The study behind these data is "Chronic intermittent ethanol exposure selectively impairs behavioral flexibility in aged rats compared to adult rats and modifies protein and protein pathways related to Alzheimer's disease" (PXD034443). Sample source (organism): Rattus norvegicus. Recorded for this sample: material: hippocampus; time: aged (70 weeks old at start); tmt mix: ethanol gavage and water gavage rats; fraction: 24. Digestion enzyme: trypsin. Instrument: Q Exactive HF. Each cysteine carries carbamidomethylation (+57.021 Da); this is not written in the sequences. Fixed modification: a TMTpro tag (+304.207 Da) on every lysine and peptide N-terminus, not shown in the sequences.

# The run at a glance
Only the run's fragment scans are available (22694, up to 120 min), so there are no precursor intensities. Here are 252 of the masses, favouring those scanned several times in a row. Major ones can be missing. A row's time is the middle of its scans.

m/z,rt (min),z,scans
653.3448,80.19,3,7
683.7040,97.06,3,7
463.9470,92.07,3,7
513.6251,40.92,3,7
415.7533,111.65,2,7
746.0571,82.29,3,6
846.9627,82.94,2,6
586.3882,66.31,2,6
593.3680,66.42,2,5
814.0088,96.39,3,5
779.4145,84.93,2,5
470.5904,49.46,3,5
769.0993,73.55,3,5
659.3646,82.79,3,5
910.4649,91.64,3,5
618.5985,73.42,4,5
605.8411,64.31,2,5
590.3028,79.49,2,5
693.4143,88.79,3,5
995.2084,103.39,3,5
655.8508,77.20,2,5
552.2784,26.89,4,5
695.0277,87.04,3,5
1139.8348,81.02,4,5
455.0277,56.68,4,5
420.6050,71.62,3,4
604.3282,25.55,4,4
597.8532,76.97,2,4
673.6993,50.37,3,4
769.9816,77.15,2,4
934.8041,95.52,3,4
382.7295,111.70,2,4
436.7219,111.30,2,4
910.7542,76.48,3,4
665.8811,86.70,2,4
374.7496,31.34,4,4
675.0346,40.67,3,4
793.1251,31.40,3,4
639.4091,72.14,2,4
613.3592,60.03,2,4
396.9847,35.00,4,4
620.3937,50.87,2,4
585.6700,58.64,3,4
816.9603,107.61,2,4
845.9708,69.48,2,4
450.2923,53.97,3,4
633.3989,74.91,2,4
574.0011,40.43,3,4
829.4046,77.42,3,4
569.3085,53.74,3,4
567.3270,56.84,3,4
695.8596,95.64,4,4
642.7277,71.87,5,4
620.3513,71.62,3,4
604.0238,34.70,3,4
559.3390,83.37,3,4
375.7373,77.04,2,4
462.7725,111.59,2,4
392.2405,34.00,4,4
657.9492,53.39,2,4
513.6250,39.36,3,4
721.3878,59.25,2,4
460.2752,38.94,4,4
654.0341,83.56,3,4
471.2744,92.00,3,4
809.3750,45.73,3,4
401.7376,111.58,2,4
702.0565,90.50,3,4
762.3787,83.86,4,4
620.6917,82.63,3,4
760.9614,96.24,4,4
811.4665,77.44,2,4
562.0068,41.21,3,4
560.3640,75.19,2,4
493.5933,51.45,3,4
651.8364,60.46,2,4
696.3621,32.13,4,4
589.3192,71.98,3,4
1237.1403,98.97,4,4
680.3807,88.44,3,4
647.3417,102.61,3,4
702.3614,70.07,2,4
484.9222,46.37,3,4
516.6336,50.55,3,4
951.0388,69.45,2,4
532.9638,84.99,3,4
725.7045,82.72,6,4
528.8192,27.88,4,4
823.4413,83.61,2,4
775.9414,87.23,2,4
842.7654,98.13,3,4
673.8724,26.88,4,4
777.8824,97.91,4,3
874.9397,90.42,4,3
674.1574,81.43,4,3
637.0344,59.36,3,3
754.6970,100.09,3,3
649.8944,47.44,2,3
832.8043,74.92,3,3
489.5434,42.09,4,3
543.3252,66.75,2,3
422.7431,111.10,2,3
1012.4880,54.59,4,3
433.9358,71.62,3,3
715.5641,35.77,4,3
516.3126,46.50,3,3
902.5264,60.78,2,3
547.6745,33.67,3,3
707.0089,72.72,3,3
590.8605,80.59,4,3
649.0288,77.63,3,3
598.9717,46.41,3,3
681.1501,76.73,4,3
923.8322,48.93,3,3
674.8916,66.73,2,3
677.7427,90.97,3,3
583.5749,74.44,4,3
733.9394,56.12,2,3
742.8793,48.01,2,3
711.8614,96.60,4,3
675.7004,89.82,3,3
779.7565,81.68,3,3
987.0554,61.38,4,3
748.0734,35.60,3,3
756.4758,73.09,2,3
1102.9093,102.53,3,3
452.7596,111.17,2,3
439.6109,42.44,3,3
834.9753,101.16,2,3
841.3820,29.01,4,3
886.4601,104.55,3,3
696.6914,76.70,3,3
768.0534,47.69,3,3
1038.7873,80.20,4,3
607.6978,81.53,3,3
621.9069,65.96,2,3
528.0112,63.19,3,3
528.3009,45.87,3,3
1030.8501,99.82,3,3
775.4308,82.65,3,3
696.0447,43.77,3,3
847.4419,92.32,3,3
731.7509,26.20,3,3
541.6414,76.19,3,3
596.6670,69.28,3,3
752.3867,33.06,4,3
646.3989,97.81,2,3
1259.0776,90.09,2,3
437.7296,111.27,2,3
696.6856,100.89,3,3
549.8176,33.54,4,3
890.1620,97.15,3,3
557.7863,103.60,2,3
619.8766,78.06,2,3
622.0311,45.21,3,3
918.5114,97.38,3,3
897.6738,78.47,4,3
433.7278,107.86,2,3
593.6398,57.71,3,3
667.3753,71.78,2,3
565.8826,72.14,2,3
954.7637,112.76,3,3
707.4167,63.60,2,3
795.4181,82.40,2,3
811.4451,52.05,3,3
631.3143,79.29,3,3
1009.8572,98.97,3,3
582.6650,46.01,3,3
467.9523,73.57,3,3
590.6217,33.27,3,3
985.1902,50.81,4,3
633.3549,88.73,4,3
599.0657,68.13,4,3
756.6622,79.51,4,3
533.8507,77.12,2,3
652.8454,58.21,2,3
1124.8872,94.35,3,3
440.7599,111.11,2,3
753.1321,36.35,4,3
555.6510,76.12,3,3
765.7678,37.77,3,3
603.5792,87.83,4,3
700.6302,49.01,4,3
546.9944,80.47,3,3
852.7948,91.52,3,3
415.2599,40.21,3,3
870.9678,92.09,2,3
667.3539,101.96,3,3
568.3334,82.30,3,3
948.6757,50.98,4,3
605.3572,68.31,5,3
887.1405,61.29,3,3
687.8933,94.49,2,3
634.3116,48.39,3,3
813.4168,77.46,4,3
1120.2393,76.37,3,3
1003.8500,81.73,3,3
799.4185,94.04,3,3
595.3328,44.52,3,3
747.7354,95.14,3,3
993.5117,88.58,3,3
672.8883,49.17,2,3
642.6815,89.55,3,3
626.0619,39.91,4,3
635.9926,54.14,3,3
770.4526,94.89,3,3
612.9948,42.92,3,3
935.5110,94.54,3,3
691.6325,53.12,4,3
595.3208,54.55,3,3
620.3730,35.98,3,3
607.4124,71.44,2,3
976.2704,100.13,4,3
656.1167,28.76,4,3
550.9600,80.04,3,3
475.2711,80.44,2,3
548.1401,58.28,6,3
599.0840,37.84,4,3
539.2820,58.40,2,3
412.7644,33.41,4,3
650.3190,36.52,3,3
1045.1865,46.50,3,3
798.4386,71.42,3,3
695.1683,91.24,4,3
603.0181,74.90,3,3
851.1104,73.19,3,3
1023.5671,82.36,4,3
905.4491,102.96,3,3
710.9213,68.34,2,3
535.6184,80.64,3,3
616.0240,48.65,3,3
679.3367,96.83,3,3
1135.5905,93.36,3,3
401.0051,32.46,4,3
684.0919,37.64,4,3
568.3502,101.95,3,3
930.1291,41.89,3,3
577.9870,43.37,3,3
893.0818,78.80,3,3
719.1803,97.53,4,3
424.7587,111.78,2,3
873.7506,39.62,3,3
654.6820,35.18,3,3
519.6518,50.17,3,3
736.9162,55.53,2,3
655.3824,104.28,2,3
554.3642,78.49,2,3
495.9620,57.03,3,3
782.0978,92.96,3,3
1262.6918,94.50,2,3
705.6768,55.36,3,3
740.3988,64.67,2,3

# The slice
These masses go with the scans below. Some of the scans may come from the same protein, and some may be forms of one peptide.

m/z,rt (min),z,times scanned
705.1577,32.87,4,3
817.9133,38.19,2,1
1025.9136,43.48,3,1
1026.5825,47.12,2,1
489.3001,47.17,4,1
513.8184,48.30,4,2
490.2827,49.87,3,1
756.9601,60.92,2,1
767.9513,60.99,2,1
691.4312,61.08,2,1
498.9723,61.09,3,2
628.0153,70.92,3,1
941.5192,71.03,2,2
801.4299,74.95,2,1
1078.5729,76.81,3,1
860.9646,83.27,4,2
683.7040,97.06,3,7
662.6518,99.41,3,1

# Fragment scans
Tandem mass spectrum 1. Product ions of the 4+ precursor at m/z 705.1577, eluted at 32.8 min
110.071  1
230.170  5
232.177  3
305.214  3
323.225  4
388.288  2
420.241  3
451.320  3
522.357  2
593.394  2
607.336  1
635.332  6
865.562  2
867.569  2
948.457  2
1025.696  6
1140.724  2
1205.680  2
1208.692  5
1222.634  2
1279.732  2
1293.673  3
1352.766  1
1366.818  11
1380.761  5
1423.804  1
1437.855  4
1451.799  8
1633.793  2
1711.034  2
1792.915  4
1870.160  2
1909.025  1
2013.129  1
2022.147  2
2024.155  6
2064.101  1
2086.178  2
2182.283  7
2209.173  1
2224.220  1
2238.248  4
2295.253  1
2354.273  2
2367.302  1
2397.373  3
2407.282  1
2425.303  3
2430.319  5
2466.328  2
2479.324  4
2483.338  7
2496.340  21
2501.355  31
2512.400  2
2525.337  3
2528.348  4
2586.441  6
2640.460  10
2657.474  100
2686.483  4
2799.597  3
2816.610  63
Putative peptide: DSQPSEKAPEDKAAK
Probability correct: 99%
Ions assigned:
* 1366.82 = y(7)
* 1451.80 = b(8)
* 1025.70 = y(4)
* 635.33 = b(3)
* 1380.76 = b(7)
* 1792.92 = b(11)
* 1437.86 = y(8)
* 420.24 = b(1)
* 305.21 = whole tag
* 451.32 = y(1)
* 522.36 = y(2)
* 1870.16 = y(9)
* 593.39 = y(3)
* 948.46 = b(6)
* 1140.72 = y(5)
* 1423.80 = a(8)
* 607.34 = a(3)
* 1352.77 = a(7)
* 2367.30 = b(14)

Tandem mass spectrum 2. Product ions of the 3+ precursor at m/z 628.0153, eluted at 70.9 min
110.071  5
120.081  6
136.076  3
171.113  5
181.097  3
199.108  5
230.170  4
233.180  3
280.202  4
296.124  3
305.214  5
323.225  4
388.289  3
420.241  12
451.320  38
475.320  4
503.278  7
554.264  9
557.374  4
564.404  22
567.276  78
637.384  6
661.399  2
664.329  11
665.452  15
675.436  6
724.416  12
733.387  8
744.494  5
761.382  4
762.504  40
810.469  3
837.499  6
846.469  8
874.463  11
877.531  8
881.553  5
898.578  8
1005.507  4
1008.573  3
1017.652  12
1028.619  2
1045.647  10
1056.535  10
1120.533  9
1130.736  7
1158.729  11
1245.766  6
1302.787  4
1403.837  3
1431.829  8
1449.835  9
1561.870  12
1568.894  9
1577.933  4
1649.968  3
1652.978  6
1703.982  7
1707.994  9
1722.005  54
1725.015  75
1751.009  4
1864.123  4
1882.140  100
Putative peptide: DM(ox)PPLMDPTLK
Probability correct: 99%
Ions assigned:
* 567.28 = b(2)
* 762.50 = y(4)
* 451.32 = y(1)
* 564.40 = y(2)
* 665.45 = y(3)
* 420.24 = b(1)
* 874.46 = b(5)
* 664.33 = b(3)
* 1056.54 = b(7)-CH4SO
* 554.26 = int PPLMD
* 1120.53 = b(7)
* 846.47 = a(5)
* 877.53 = y(5)
* 733.39 = a(4)
* 503.28 = b(2)-CH4SO
* 305.21 = whole tag
* 744.49 = y(4)-H2O
* 1005.51 = b(6)
* 761.38 = b(4)
* 810.47 = b(5)-CH4SO
* 1008.57 = y(6)
Another precursor seems to contribute: RLPLNFLSGEK, 3+, precursor 628.05. Ions: y(3) 637.38, y(4) 724.42, y(5) 837.50, b(5) 898.58, b(6) 1045.65, b(7) 1158.73, b(8) 1245.77, b(9) 1302.79, b(10) 1431.83

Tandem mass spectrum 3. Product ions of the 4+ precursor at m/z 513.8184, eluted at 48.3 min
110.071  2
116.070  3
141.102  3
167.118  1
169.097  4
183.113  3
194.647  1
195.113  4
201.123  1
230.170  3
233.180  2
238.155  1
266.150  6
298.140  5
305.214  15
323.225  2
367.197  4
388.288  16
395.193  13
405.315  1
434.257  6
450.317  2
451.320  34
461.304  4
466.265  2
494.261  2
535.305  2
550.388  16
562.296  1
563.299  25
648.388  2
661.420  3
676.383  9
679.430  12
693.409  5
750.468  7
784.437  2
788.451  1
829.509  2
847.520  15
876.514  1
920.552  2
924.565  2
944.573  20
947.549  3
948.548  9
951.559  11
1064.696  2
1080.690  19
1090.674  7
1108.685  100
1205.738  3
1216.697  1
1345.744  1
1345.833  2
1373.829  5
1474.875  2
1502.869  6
Putative peptide: EEIKPPAEVK
Probability correct: 99%
Ions assigned:
* 1108.69 = b(4)
* 451.32 = y(1)
* 563.30 = b(2)
* 944.57 = y(6)
* 1080.69 = a(4)
* 550.39 = y(2)
* 847.52 = y(5)
* 305.21 = whole tag
* 395.19 = int PPAE
* 679.43 = y(3)
* 676.38 = b(3)
* 750.47 = y(4)
* 1090.67 = b(4)-H2O
* 1502.87 = b(8)
* 266.15 = int PPA
* 434.26 = b(1)
* 298.14 = int PAE
* 1373.83 = b(7)
* 169.10 = int PA
* 195.11 = int PP
* 661.42 = y(3)-H2O
* 141.10 = int PA-CO
* 1205.74 = b(5)
* 535.31 = a(2)
* 1345.83 = a(7)
* 648.39 = a(3)
* 829.51 = y(5)-H2O
* 1474.88 = a(8)
* 494.26 = int PPAEV
* 167.12 = int PP-CO

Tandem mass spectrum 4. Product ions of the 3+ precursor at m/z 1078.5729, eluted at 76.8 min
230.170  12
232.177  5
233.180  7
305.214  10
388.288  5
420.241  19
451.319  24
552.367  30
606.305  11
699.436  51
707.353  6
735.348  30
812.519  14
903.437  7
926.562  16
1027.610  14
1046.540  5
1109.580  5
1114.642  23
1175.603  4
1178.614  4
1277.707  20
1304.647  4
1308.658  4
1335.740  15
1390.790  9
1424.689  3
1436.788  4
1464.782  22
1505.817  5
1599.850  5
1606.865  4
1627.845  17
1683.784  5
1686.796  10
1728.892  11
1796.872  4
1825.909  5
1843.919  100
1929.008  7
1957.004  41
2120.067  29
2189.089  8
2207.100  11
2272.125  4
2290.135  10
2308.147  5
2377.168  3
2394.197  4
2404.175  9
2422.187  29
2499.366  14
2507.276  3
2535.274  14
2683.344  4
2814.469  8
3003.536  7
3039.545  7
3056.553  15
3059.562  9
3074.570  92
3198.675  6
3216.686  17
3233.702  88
Putative peptide: DGEEPAKEYTDIYSTNIFTK
Probability correct: 99%
Ions assigned:
* 1843.92 = b(11)
* 3233.70 = parent
* 699.44 = y(3)
* 1957.00 = b(12)
* 552.37 = y(2)
* 735.35 = b(4)
* 2422.19 = b(16)
* 2120.07 = b(13)
* 451.32 = y(1)
* 1114.64 = y(7)
* 1464.78 = b(8)
* 1277.71 = y(8)
* 420.24 = b(1)
* 1627.85 = b(9)
* 926.56 = y(5)
* 1335.74 = b(7)
* 2499.37 = y(16)
* 2535.27 = b(17)
* 1027.61 = y(6)
* 812.52 = y(4)
* 606.31 = b(3)
* 2207.10 = b(14)
* 1728.89 = b(10)
* 2290.14 = b(15)-H2O
* 305.21 = whole tag
* 2404.18 = b(16)-H2O
* 1390.79 = y(9)
* 2189.09 = b(14)-H2O
* 2814.47 = y(19)
* 903.44 = b(6)
* 1929.01 = a(12)
* 707.35 = a(4)
* 1599.85 = a(9)
* 2308.15 = b(15)
* 1825.91 = b(11)-H2O
* 1505.82 = y(10)
* 1606.87 = y(11)
* 2394.20 = a(16)
* 1436.79 = a(8)
* 2507.28 = a(17)

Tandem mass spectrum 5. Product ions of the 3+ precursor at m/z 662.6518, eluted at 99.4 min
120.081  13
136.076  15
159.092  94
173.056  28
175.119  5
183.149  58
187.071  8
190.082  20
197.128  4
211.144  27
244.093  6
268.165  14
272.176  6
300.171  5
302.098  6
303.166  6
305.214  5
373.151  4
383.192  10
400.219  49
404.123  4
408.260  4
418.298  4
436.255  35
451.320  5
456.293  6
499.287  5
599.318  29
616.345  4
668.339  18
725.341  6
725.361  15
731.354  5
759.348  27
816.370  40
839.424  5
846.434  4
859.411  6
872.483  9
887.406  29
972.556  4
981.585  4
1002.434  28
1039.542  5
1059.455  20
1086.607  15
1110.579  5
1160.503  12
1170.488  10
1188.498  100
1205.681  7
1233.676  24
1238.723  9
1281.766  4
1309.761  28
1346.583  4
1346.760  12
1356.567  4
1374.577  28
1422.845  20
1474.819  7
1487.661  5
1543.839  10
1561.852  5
Putative peptide: MYCGADGEWLVPIGN
Probability correct: 99%
Ions assigned:
* 1188.50 = b(8)
* 159.09 = imm(W)
* 183.15 = int PI-CO
* 400.22 = y(4)
* 816.37 = b(4)
* 436.26 = b(1)
* 887.41 = b(5)
* 599.32 = b(2)
* 173.06 = y(2)-NH3
* 1002.43 = b(6)
* 1374.58 = b(9)
* 759.35 = b(3)
* 211.14 = int PI
* 190.08 = y(2)
* 1059.46 = b(7)
* 136.08 = imm(Y)
* 268.17 = int PIG
* 1160.50 = a(8)
* 1170.49 = b(8)-H2O
* 383.19 = y(4)-NH3
* 187.07 = int AD
* 303.17 = y(3)
* 244.09 = int GAD
* 302.10 = int DGE
* 272.18 = int WL-CO
* 859.41 = a(5)
* 731.35 = a(3)
* 499.29 = y(5)
* 300.17 = int WL
* 1487.66 = b(10)
* 305.21 = whole tag
* 1356.57 = b(9)-H2O
* 197.13 = int VP
* 408.26 = a(1)
* 373.15 = int GEW
* 1346.58 = a(9)
* 404.12 = int CGAD

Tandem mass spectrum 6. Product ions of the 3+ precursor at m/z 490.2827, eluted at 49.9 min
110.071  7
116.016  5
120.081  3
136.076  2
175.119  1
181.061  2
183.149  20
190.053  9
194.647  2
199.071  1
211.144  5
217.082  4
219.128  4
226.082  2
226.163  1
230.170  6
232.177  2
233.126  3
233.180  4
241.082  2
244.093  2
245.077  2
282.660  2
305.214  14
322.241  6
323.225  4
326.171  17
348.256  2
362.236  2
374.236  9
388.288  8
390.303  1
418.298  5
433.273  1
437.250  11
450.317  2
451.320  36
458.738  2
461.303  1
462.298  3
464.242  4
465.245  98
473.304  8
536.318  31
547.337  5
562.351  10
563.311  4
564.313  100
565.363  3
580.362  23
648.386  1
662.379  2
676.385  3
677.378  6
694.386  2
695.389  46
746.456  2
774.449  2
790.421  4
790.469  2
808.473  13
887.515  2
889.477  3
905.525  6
Putative peptide: CVPLDEK
Probability correct: 99%
Ions assigned:
* 564.31 = b(2)
* 465.25 = b(1)
* 695.39 = y(3)
* 451.32 = y(1)
* 536.32 = a(2)
* 580.36 = y(2)
* 183.15 = int PL-CO
* 326.17 = int PLD
* 305.21 = whole tag
* 808.47 = y(4)
* 437.25 = a(1)
* 562.35 = y(2)-H2O
* 905.53 = y(5)
* 677.38 = y(3)-H2O
* 211.14 = int PL
* 217.08 = int DE-CO
* 889.48 = b(5)
* 774.45 = b(4)
* 245.08 = int DE
* 790.47 = y(4)-H2O
* 887.52 = y(5)-H2O
* 746.46 = a(4)
* 226.16 = y(1) 2+

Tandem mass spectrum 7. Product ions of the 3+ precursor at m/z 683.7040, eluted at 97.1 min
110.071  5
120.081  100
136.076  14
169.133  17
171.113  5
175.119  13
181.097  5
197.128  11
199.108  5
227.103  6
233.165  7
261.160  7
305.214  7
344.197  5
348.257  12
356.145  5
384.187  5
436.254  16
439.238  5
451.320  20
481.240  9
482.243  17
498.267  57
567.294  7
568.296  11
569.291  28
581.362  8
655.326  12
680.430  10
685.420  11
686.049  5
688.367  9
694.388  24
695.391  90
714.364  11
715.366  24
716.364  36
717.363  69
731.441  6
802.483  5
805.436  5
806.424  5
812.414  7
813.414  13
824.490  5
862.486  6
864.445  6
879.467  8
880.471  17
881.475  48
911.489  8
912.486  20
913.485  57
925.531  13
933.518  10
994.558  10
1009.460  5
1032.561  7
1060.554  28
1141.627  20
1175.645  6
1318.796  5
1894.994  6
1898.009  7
Putative peptide: MMFPVFLGQPVPPER
Probability correct: 99%
Ions assigned:
* 120.08 = imm(F)
* 498.27 = y(4)
* 694.39 = y(6)
* 436.25 = b(1)
* 175.12 = y(1)
* 714.36 = b(3)
* 481.24 = y(4)-NH3
* 879.47 = y(8)
* 567.29 = b(2)
* 305.21 = whole tag
* 344.20 = int FPV
* 384.19 = y(3)-NH3

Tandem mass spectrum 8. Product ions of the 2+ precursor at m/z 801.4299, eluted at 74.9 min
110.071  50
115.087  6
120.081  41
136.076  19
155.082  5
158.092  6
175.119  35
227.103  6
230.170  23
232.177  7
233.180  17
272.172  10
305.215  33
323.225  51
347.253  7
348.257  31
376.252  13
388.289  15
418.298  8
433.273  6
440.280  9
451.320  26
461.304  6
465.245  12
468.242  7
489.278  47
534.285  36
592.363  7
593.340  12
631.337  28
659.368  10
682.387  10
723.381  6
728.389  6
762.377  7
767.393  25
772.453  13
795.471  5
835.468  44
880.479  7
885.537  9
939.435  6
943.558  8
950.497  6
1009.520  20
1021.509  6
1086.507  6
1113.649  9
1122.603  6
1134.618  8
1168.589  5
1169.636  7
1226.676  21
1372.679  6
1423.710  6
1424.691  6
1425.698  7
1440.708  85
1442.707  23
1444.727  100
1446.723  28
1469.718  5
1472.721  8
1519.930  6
Putative peptide: M(diox)ALDIEIAAYR
Probability correct: 90%
Ions assigned:
* 835.47 = y(7)
* 175.12 = y(1)
* 305.22 = whole tag
* 767.39 = b(4)
* 1009.52 = b(6)
* 136.08 = imm(Y)
* 593.34 = y(5)
* 1134.62 = y(10)
* 880.48 = b(5)
* 468.24 = b(1)
* 1122.60 = b(7)
* 950.50 = y(8)
* 158.09 = y(1)-NH3

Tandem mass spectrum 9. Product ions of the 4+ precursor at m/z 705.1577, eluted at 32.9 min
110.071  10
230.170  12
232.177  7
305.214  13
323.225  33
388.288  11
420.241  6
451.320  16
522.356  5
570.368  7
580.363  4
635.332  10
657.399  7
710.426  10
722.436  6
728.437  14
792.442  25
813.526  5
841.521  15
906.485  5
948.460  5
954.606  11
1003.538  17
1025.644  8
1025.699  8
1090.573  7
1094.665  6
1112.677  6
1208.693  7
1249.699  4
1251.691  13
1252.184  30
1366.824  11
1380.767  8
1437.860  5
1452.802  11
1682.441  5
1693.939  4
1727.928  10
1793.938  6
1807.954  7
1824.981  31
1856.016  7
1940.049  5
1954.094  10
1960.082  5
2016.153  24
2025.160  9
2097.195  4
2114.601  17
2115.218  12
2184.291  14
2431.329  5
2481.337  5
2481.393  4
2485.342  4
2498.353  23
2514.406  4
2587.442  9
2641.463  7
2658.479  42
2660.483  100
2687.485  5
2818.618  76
Same precursor as scan 1 and at about the same time. Shared peaks include that scan's b(3), b(6), b(7), y(1), y(2), y(4), y(7) and y(8).
Putative peptide: DSQPSEKAPEDKAAK
Probability correct: 90%
Ions assigned:
* 451.32 = y(1)
* 728.44 = y(12) 3+
* 305.21 = whole tag
* 1366.82 = y(7)
* 635.33 = b(3)
* 710.43 = y(8)-H2O 2+
* 1380.77 = b(7)
* 1025.70 = y(4)
* 420.24 = b(1)
* 1437.86 = y(8)
* 948.46 = b(6)
* 522.36 = y(2)

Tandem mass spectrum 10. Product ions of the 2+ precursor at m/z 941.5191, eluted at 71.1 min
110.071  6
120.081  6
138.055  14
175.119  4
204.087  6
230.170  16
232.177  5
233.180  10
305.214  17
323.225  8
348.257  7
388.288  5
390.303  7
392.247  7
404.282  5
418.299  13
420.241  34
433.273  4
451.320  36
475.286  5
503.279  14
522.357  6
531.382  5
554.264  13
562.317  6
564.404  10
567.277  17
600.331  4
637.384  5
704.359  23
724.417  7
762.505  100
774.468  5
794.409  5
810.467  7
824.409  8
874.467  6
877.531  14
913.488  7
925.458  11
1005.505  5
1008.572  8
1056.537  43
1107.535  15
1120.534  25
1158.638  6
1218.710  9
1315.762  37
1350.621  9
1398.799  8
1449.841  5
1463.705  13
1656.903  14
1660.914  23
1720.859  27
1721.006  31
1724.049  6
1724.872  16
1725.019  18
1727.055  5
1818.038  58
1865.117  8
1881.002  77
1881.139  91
Same neutral mass as scan 2, at another charge and at about the same time. Shared peaks include that scan's b(5), b(6), b(7), y(1), y(2), y(4), y(5) and y(6).
Putative peptide: DM(ox)PPLMDPTLK
Probability correct: 99%
Ions assigned:
* 762.51 = y(4)
* 1056.54 = b(7)-CH4SO
* 1315.76 = y(9)
* 451.32 = y(1)
* 420.24 = b(1)
* 1120.53 = b(7)
* 567.28 = b(2)
* 305.21 = whole tag
* 877.53 = y(5)
* 503.28 = b(2)-CH4SO
* 554.26 = int PPLMD
* 564.40 = y(2)
* 1218.71 = y(8)
* 1008.57 = y(6)
* 1398.80 = y(10)-CH4SO
* 392.25 = a(1)
* 810.47 = b(5)-CH4SO
* 874.47 = b(5)
* 1005.51 = b(6)
* 600.33 = b(3)-CH4SO

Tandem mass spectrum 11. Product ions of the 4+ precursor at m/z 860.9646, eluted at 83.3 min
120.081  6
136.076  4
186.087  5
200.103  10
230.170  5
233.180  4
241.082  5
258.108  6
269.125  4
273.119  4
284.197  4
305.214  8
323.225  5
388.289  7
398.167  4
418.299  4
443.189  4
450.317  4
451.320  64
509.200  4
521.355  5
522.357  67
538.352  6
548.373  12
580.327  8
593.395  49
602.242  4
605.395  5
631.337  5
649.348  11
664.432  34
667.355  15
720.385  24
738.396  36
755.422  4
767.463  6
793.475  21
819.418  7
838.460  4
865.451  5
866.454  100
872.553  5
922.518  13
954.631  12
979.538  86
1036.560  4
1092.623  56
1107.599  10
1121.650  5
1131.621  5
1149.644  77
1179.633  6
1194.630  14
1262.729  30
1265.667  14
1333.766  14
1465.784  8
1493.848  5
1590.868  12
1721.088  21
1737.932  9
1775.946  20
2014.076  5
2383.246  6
Putative peptide: STSSAQLLGLAQENATVSIASGQEEAAAK
Probability correct: 99%
Ions assigned:
* 866.45 = b(6)
* 979.54 = b(7)
* 1149.64 = b(9)
* 522.36 = y(2)
* 451.32 = y(1)
* 1092.62 = b(8)
* 593.40 = y(3)
* 738.40 = b(5)
* 664.43 = y(4)
* 1262.73 = b(10)
* 720.39 = b(5)-H2O
* 793.48 = y(5)
* 1775.95 = b(15)
* 667.36 = b(4)
* 1333.77 = b(11)
* 1265.67 = y(10)
* 1194.63 = y(9)
* 922.52 = y(6)
* 1590.87 = b(13)
* 649.35 = b(4)-H2O
* 1107.60 = y(8)
* 200.10 = int AQ
* 305.21 = whole tag
* 1465.78 = y(12)
* 580.33 = b(3)
* 258.11 = int QE
* 1121.65 = a(9)
* 186.09 = int NA
* 284.20 = int LLG
* 838.46 = a(6)
* 443.19 = int AQEN
* 273.12 = int SGQ

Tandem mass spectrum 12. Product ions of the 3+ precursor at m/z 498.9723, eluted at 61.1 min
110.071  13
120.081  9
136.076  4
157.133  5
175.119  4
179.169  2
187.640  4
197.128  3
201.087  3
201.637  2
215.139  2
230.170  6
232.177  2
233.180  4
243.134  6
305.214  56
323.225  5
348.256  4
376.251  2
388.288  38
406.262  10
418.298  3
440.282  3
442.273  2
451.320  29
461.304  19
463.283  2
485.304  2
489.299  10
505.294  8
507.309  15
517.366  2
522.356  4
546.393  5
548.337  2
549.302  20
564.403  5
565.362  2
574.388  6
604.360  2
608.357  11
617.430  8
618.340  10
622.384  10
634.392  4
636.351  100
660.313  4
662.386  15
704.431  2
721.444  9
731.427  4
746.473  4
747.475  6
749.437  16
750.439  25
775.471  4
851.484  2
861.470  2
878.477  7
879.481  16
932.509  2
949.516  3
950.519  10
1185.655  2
Putative peptide: no peptide assigned

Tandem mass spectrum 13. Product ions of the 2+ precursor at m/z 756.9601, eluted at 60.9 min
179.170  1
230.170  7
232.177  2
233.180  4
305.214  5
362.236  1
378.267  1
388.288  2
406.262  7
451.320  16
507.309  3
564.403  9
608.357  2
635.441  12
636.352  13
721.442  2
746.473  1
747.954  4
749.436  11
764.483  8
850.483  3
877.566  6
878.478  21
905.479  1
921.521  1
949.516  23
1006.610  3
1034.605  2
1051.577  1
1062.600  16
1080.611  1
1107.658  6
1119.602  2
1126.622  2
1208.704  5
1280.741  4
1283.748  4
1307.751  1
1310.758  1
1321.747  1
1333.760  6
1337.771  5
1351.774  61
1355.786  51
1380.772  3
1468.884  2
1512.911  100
Putative peptide: TTELEALK
Probability correct: 99%
Ions assigned:
* 1512.91 = parent
* 949.52 = b(6)
* 878.48 = b(5)
* 451.32 = y(1)
* 1062.60 = b(7)
* 636.35 = b(3)
* 635.44 = y(3)
* 749.44 = b(4)
* 564.40 = y(2)
* 764.48 = y(4)
* 406.26 = b(1)
* 1107.66 = y(7)
* 877.57 = y(5)
* 305.21 = whole tag
* 747.95 = parent-H2O 2+
* 507.31 = b(2)
* 1006.61 = y(6)
* 850.48 = a(5)
* 608.36 = a(3)
* 721.44 = a(4)
* 1034.61 = a(7)
* 378.27 = a(1)
* 921.52 = a(6)
* 746.47 = y(4)-H2O

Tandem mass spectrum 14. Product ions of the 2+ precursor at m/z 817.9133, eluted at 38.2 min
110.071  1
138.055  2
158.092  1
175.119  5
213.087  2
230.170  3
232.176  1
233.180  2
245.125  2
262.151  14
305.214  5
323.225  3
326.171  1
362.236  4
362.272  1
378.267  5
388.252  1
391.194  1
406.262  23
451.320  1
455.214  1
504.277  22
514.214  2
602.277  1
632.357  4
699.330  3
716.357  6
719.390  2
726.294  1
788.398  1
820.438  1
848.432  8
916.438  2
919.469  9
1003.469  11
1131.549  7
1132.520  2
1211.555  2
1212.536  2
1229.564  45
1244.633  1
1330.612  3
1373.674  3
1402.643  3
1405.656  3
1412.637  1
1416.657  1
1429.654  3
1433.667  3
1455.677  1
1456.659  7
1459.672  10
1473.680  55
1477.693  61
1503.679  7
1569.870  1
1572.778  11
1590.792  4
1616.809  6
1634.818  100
Putative peptide: TPESEAPDIESR
Probability correct: 99%
Ions assigned:
* 1634.82 = parent
* 1229.56 = y(11)
* 406.26 = b(1)
* 504.28 = y(4)
* 262.15 = y(2)
* 1003.47 = y(9)
* 919.47 = b(6)
* 848.43 = b(5)
* 1131.55 = b(8)
* 716.36 = y(6)
* 378.27 = a(1)
* 175.12 = y(1)
* 305.21 = whole tag
* 632.36 = b(3)
* 699.33 = y(6)-NH3
* 1373.67 = b(10)
* 1212.54 = y(11)-NH3
* 719.39 = b(4)
* 916.44 = y(8)
* 1211.56 = y(11)-H2O
* 514.21 = int PESEA
* 1132.52 = y(10)
* 245.13 = y(2)-NH3
* 158.09 = y(1)-NH3
* 391.19 = y(3)
* 326.17 = int PDI
* 455.21 = int PDIE
* 602.28 = y(5)-NH3
* 820.44 = a(5)
* 1244.63 = b(9)

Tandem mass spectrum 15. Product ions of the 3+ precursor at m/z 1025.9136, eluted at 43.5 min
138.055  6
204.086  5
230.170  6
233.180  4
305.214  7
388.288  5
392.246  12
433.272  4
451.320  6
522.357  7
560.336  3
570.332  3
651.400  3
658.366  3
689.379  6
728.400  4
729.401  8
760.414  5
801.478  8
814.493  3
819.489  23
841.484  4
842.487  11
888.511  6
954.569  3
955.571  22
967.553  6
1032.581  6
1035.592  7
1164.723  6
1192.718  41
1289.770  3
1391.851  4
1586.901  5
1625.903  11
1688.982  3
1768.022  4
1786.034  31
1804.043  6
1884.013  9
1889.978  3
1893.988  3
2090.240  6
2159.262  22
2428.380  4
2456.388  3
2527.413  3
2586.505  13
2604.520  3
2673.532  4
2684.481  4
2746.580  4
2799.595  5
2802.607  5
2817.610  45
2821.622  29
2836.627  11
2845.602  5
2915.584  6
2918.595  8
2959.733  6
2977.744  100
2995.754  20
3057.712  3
Putative peptide: SPAEAKPPAEAKS(ph)PAEAK
Probability correct: 99%
Ions assigned:
* 1192.72 = b(6)
* 1786.03 = y(12)-H3PO4
* 819.49 = y(5)
* 2159.26 = b(13)-H3PO4
* 2586.51 = y(17)-H3PO4
* 392.25 = b(1)
* 1884.01 = y(12)
* 801.48 = y(5)-H2O
* 305.21 = whole tag
* 522.36 = y(2)
* 2090.24 = b(12)
* 1164.72 = a(6)
* 451.32 = y(1)
* 888.51 = y(6)-H3PO4
* 689.38 = b(4)
* 1586.90 = b(10)
* 760.41 = b(5)
* 2684.48 = y(17)
* 1391.85 = y(8)-H3PO4
* 2456.39 = b(16)-H3PO4
* 651.40 = y(3)
* 1688.98 = y(11)-H3PO4
* 2527.41 = b(17)-H3PO4
* 560.34 = b(3)
* 1289.77 = b(7)

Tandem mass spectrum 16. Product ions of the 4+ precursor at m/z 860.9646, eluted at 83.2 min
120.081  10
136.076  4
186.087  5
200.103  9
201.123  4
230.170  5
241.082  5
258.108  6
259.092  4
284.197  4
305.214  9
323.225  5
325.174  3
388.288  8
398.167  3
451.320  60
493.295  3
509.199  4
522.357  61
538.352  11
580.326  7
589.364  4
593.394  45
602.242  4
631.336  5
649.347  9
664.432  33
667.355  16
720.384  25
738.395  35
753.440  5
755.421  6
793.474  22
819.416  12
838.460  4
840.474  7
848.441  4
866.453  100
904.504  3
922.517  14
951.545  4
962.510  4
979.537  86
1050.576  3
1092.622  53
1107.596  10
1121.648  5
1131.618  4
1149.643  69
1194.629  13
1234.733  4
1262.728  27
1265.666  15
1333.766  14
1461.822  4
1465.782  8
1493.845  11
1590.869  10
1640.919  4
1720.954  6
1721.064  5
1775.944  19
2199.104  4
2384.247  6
The same precursor as scan 11 and at about the same time. The peaks in common include that scan's y(3), y(4), y(5), y(6), y(8), y(9), y(10) and y(12).
Putative peptide: STSSAQLLGLAQENATVSIASGQEEAAAK
Probability correct: 99%
Ions assigned:
* 866.45 = b(6)
* 979.54 = b(7)
* 1149.64 = b(9)
* 522.36 = y(2)
* 451.32 = y(1)
* 1092.62 = b(8)
* 593.39 = y(3)
* 738.40 = b(5)
* 664.43 = y(4)
* 1262.73 = b(10)
* 720.38 = b(5)-H2O
* 793.47 = y(5)
* 1775.94 = b(15)
* 667.36 = b(4)
* 1265.67 = y(10)
* 1333.77 = b(11)
* 922.52 = y(6)
* 1194.63 = y(9)
* 1107.60 = y(8)
* 1590.87 = b(13)
* 649.35 = b(4)-H2O
* 200.10 = int AQ
* 305.21 = whole tag
* 1465.78 = y(12)
* 580.33 = b(3)
* 258.11 = int QE
* 241.08 = int EE-H2O
* 186.09 = int NA
* 1121.65 = a(9)
* 962.51 = b(7)-NH3
* 838.46 = a(6)
* 284.20 = int LLG
* 951.55 = a(7)
* 259.09 = int EE
* 848.44 = b(6)-H2O
* 1461.82 = b(12)
* 201.12 = int TV
* 1234.73 = a(10)
* 1050.58 = y(7)
* 493.30 = b(2)
* 904.50 = y(6)-H2O

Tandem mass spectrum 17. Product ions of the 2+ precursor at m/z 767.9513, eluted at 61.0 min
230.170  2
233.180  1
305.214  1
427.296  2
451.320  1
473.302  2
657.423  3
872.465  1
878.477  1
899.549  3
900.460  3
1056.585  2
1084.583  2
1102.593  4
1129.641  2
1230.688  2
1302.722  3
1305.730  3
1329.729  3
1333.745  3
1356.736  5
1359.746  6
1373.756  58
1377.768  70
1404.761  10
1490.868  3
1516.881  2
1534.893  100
Putative peptide: TTELEALK + a sodium ion in place of a proton (+21.982 Da) (site open)
Probability correct: 40%
Ions assigned:
* 1534.89 = parent
* 899.55 = y(5)
* 900.46 = b(5)
* 1056.59 = a(7)
* 1084.58 = b(7)
* 1129.64 = y(7)
* 451.32 = y(1)
* 305.21 = whole tag
* 872.47 = a(5)

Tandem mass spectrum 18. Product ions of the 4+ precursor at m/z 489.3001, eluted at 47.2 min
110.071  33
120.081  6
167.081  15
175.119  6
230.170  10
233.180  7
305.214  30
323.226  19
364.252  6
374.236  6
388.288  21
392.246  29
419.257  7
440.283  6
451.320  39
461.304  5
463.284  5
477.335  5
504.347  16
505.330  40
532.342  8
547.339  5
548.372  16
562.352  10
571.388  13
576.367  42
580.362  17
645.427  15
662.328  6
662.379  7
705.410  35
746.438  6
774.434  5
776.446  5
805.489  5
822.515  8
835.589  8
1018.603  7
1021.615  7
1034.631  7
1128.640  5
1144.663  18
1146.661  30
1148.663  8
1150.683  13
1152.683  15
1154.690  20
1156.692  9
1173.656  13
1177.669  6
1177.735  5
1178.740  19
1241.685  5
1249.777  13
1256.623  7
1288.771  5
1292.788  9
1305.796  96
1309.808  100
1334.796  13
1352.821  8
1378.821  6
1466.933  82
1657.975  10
Putative peptide: SLAEAKS(-h2o)PEK
Probability correct: 85%
Ions assigned:
* 576.37 = b(3)
* 505.33 = b(2)
* 451.32 = y(1)
* 705.41 = b(4)
* 305.21 = whole tag
* 392.25 = b(1)
* 1178.74 = y(5)
* 580.36 = y(2)
* 548.37 = a(3)
* 1249.78 = y(6)
* 562.35 = y(2)-H2O
* 1378.82 = y(7)
* 364.25 = a(1)
* 746.44 = y(4)
* 477.34 = a(2)
* 776.45 = b(5)

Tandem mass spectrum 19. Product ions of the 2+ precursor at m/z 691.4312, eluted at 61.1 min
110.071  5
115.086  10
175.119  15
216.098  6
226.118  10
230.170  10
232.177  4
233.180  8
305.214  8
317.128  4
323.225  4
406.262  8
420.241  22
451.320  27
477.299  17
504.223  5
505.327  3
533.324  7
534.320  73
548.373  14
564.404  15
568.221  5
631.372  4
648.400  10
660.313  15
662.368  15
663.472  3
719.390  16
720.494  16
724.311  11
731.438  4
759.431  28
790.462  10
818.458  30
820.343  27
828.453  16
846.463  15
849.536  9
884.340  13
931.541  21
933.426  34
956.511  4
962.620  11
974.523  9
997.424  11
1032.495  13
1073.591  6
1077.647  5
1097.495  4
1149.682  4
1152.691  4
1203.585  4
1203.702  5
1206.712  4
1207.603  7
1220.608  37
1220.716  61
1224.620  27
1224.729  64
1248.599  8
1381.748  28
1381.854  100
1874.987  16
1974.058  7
Putative peptide: DIEGVIK
Probability correct: 99%
Ions assigned:
* 1381.85 = parent
* 818.46 = b(5)
* 451.32 = y(1)
* 420.24 = b(1)
* 931.54 = b(6)
* 720.49 = y(4)
* 719.39 = b(4)
* 662.37 = b(3)
* 564.40 = y(2)
* 962.62 = y(6)
* 790.46 = a(5)
* 849.54 = y(5)
* 305.21 = whole tag
* 533.32 = b(2)
* 505.33 = a(2)
* 663.47 = y(3)

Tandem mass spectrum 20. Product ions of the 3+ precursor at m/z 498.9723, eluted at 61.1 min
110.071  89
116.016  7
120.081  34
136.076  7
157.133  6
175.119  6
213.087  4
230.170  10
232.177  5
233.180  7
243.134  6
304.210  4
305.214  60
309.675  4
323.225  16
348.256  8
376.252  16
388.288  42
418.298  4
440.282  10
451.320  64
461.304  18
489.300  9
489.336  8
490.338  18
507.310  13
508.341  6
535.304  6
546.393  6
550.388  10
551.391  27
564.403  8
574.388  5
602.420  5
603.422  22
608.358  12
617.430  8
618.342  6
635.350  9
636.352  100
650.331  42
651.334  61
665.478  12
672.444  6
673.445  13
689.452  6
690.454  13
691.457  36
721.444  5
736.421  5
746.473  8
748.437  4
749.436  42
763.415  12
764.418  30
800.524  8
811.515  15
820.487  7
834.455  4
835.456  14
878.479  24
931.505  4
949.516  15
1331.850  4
Putative peptide: no confident match

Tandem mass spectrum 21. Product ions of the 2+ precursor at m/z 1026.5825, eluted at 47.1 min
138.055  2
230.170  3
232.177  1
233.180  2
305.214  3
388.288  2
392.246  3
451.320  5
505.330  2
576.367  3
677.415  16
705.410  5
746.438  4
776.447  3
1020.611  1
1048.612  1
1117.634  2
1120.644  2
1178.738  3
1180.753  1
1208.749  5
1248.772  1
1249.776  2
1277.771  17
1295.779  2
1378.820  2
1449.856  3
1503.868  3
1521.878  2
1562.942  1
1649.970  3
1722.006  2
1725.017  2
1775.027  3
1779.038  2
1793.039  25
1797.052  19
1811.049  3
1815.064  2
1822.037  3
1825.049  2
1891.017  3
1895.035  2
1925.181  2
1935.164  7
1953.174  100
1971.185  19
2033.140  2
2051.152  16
Against scan 18, the neutral mass is about 97.98 Da heavier. The peaks in common include scan 18's b(1), b(2), b(3), b(4), b(5) and y(1).
Putative peptide: SLAEAKS(ph)PEK
Probability correct: 99%
Ions assigned:
* 1277.77 = b(7)-H3PO4
* 677.42 = y(3)
* 1208.75 = b(6)
* 705.41 = b(4)
* 451.32 = y(1)
* 746.44 = y(4)-H3PO4
* 1503.87 = b(9)-H3PO4
* 305.21 = whole tag
* 776.45 = b(5)
* 1449.86 = y(8)-H3PO4
* 576.37 = b(3)
* 1178.74 = y(5)-H3PO4
* 392.25 = b(1)
* 1249.78 = y(6)-H3PO4
* 505.33 = b(2)
* 1378.82 = y(7)-H3PO4
* 1562.94 = y(9)-H3PO4
* 1180.75 = a(6)

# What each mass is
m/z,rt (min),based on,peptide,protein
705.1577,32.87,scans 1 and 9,DSQPSEKAPEDKAAK,Nefh
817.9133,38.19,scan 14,TPESEAPDIESR,Ppp1r21
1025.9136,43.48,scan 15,SPAEAKPPAEAKS(ph)PAEAK,Nefh
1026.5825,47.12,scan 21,SLAEAKS(ph)PEK,Nefh
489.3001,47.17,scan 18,SLAEAKS(-h2o)PEK,Nefh
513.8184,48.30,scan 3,EEIKPPAEVK,Nefh
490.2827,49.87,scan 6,CVPLDEK,Arsb
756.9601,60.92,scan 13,TTELEALK,Nefh
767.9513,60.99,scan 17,"TTELEALK, carrying a sodium ion in place of a proton (+21.982 Da) at an undetermined site (only a guess)","Nefh, if the peptide is right"
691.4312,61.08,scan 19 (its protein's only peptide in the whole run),DIEGVIK,Uckl1 (rests on one peptide)
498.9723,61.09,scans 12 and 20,unknown,-
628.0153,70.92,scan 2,DM(ox)PPLMDPTLK,Gstt3
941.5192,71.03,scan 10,DM(ox)PPLMDPTLK,Gstt3
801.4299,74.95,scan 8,M(diox)ALDIEIAAYR,Nefh (or a close relative)
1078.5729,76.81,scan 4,DGEEPAKEYTDIYSTNIFTK,Arsb
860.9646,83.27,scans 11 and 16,STSSAQLLGLAQENATVSIASGQEEAAAK,Ppp1r21
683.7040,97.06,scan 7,MMFPVFLGQPVPPER,Gstt3
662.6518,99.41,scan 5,MYCGADGEWLVPIGN,Epha4

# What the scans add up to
- Scans 1, 3, 8, 9, 13, 15, 18 and 21: 6 peptides of Neurofilament heavy polypeptide (Nefh, P16884). These scans cover residues 325-332, 389-399, 720-737, 776-785, 792-801 and 1055-1069 of its 1072 residues. 1 of the peptides could also come from a close relative. Scan 17 may belong here too.
- Scans 2, 7 and 10: 2 peptides of glutathione transferase (Gstt3, A0A8I6GKZ0). These scans cover residues 175-189 and 276-286 of its 298 residues.
- Scans 4 and 6: 2 peptides of Arylsulfatase B (Arsb, P50430). These scans cover residues 116-122 and 193-212 of its 528 residues.
- Scans 11, 14 and 16: 2 peptides of Protein phosphatase 1 regulatory subunit 21 (Ppp1r21, F1LYZ8). These scans cover residues 606-634 and 652-663 of its 780 residues.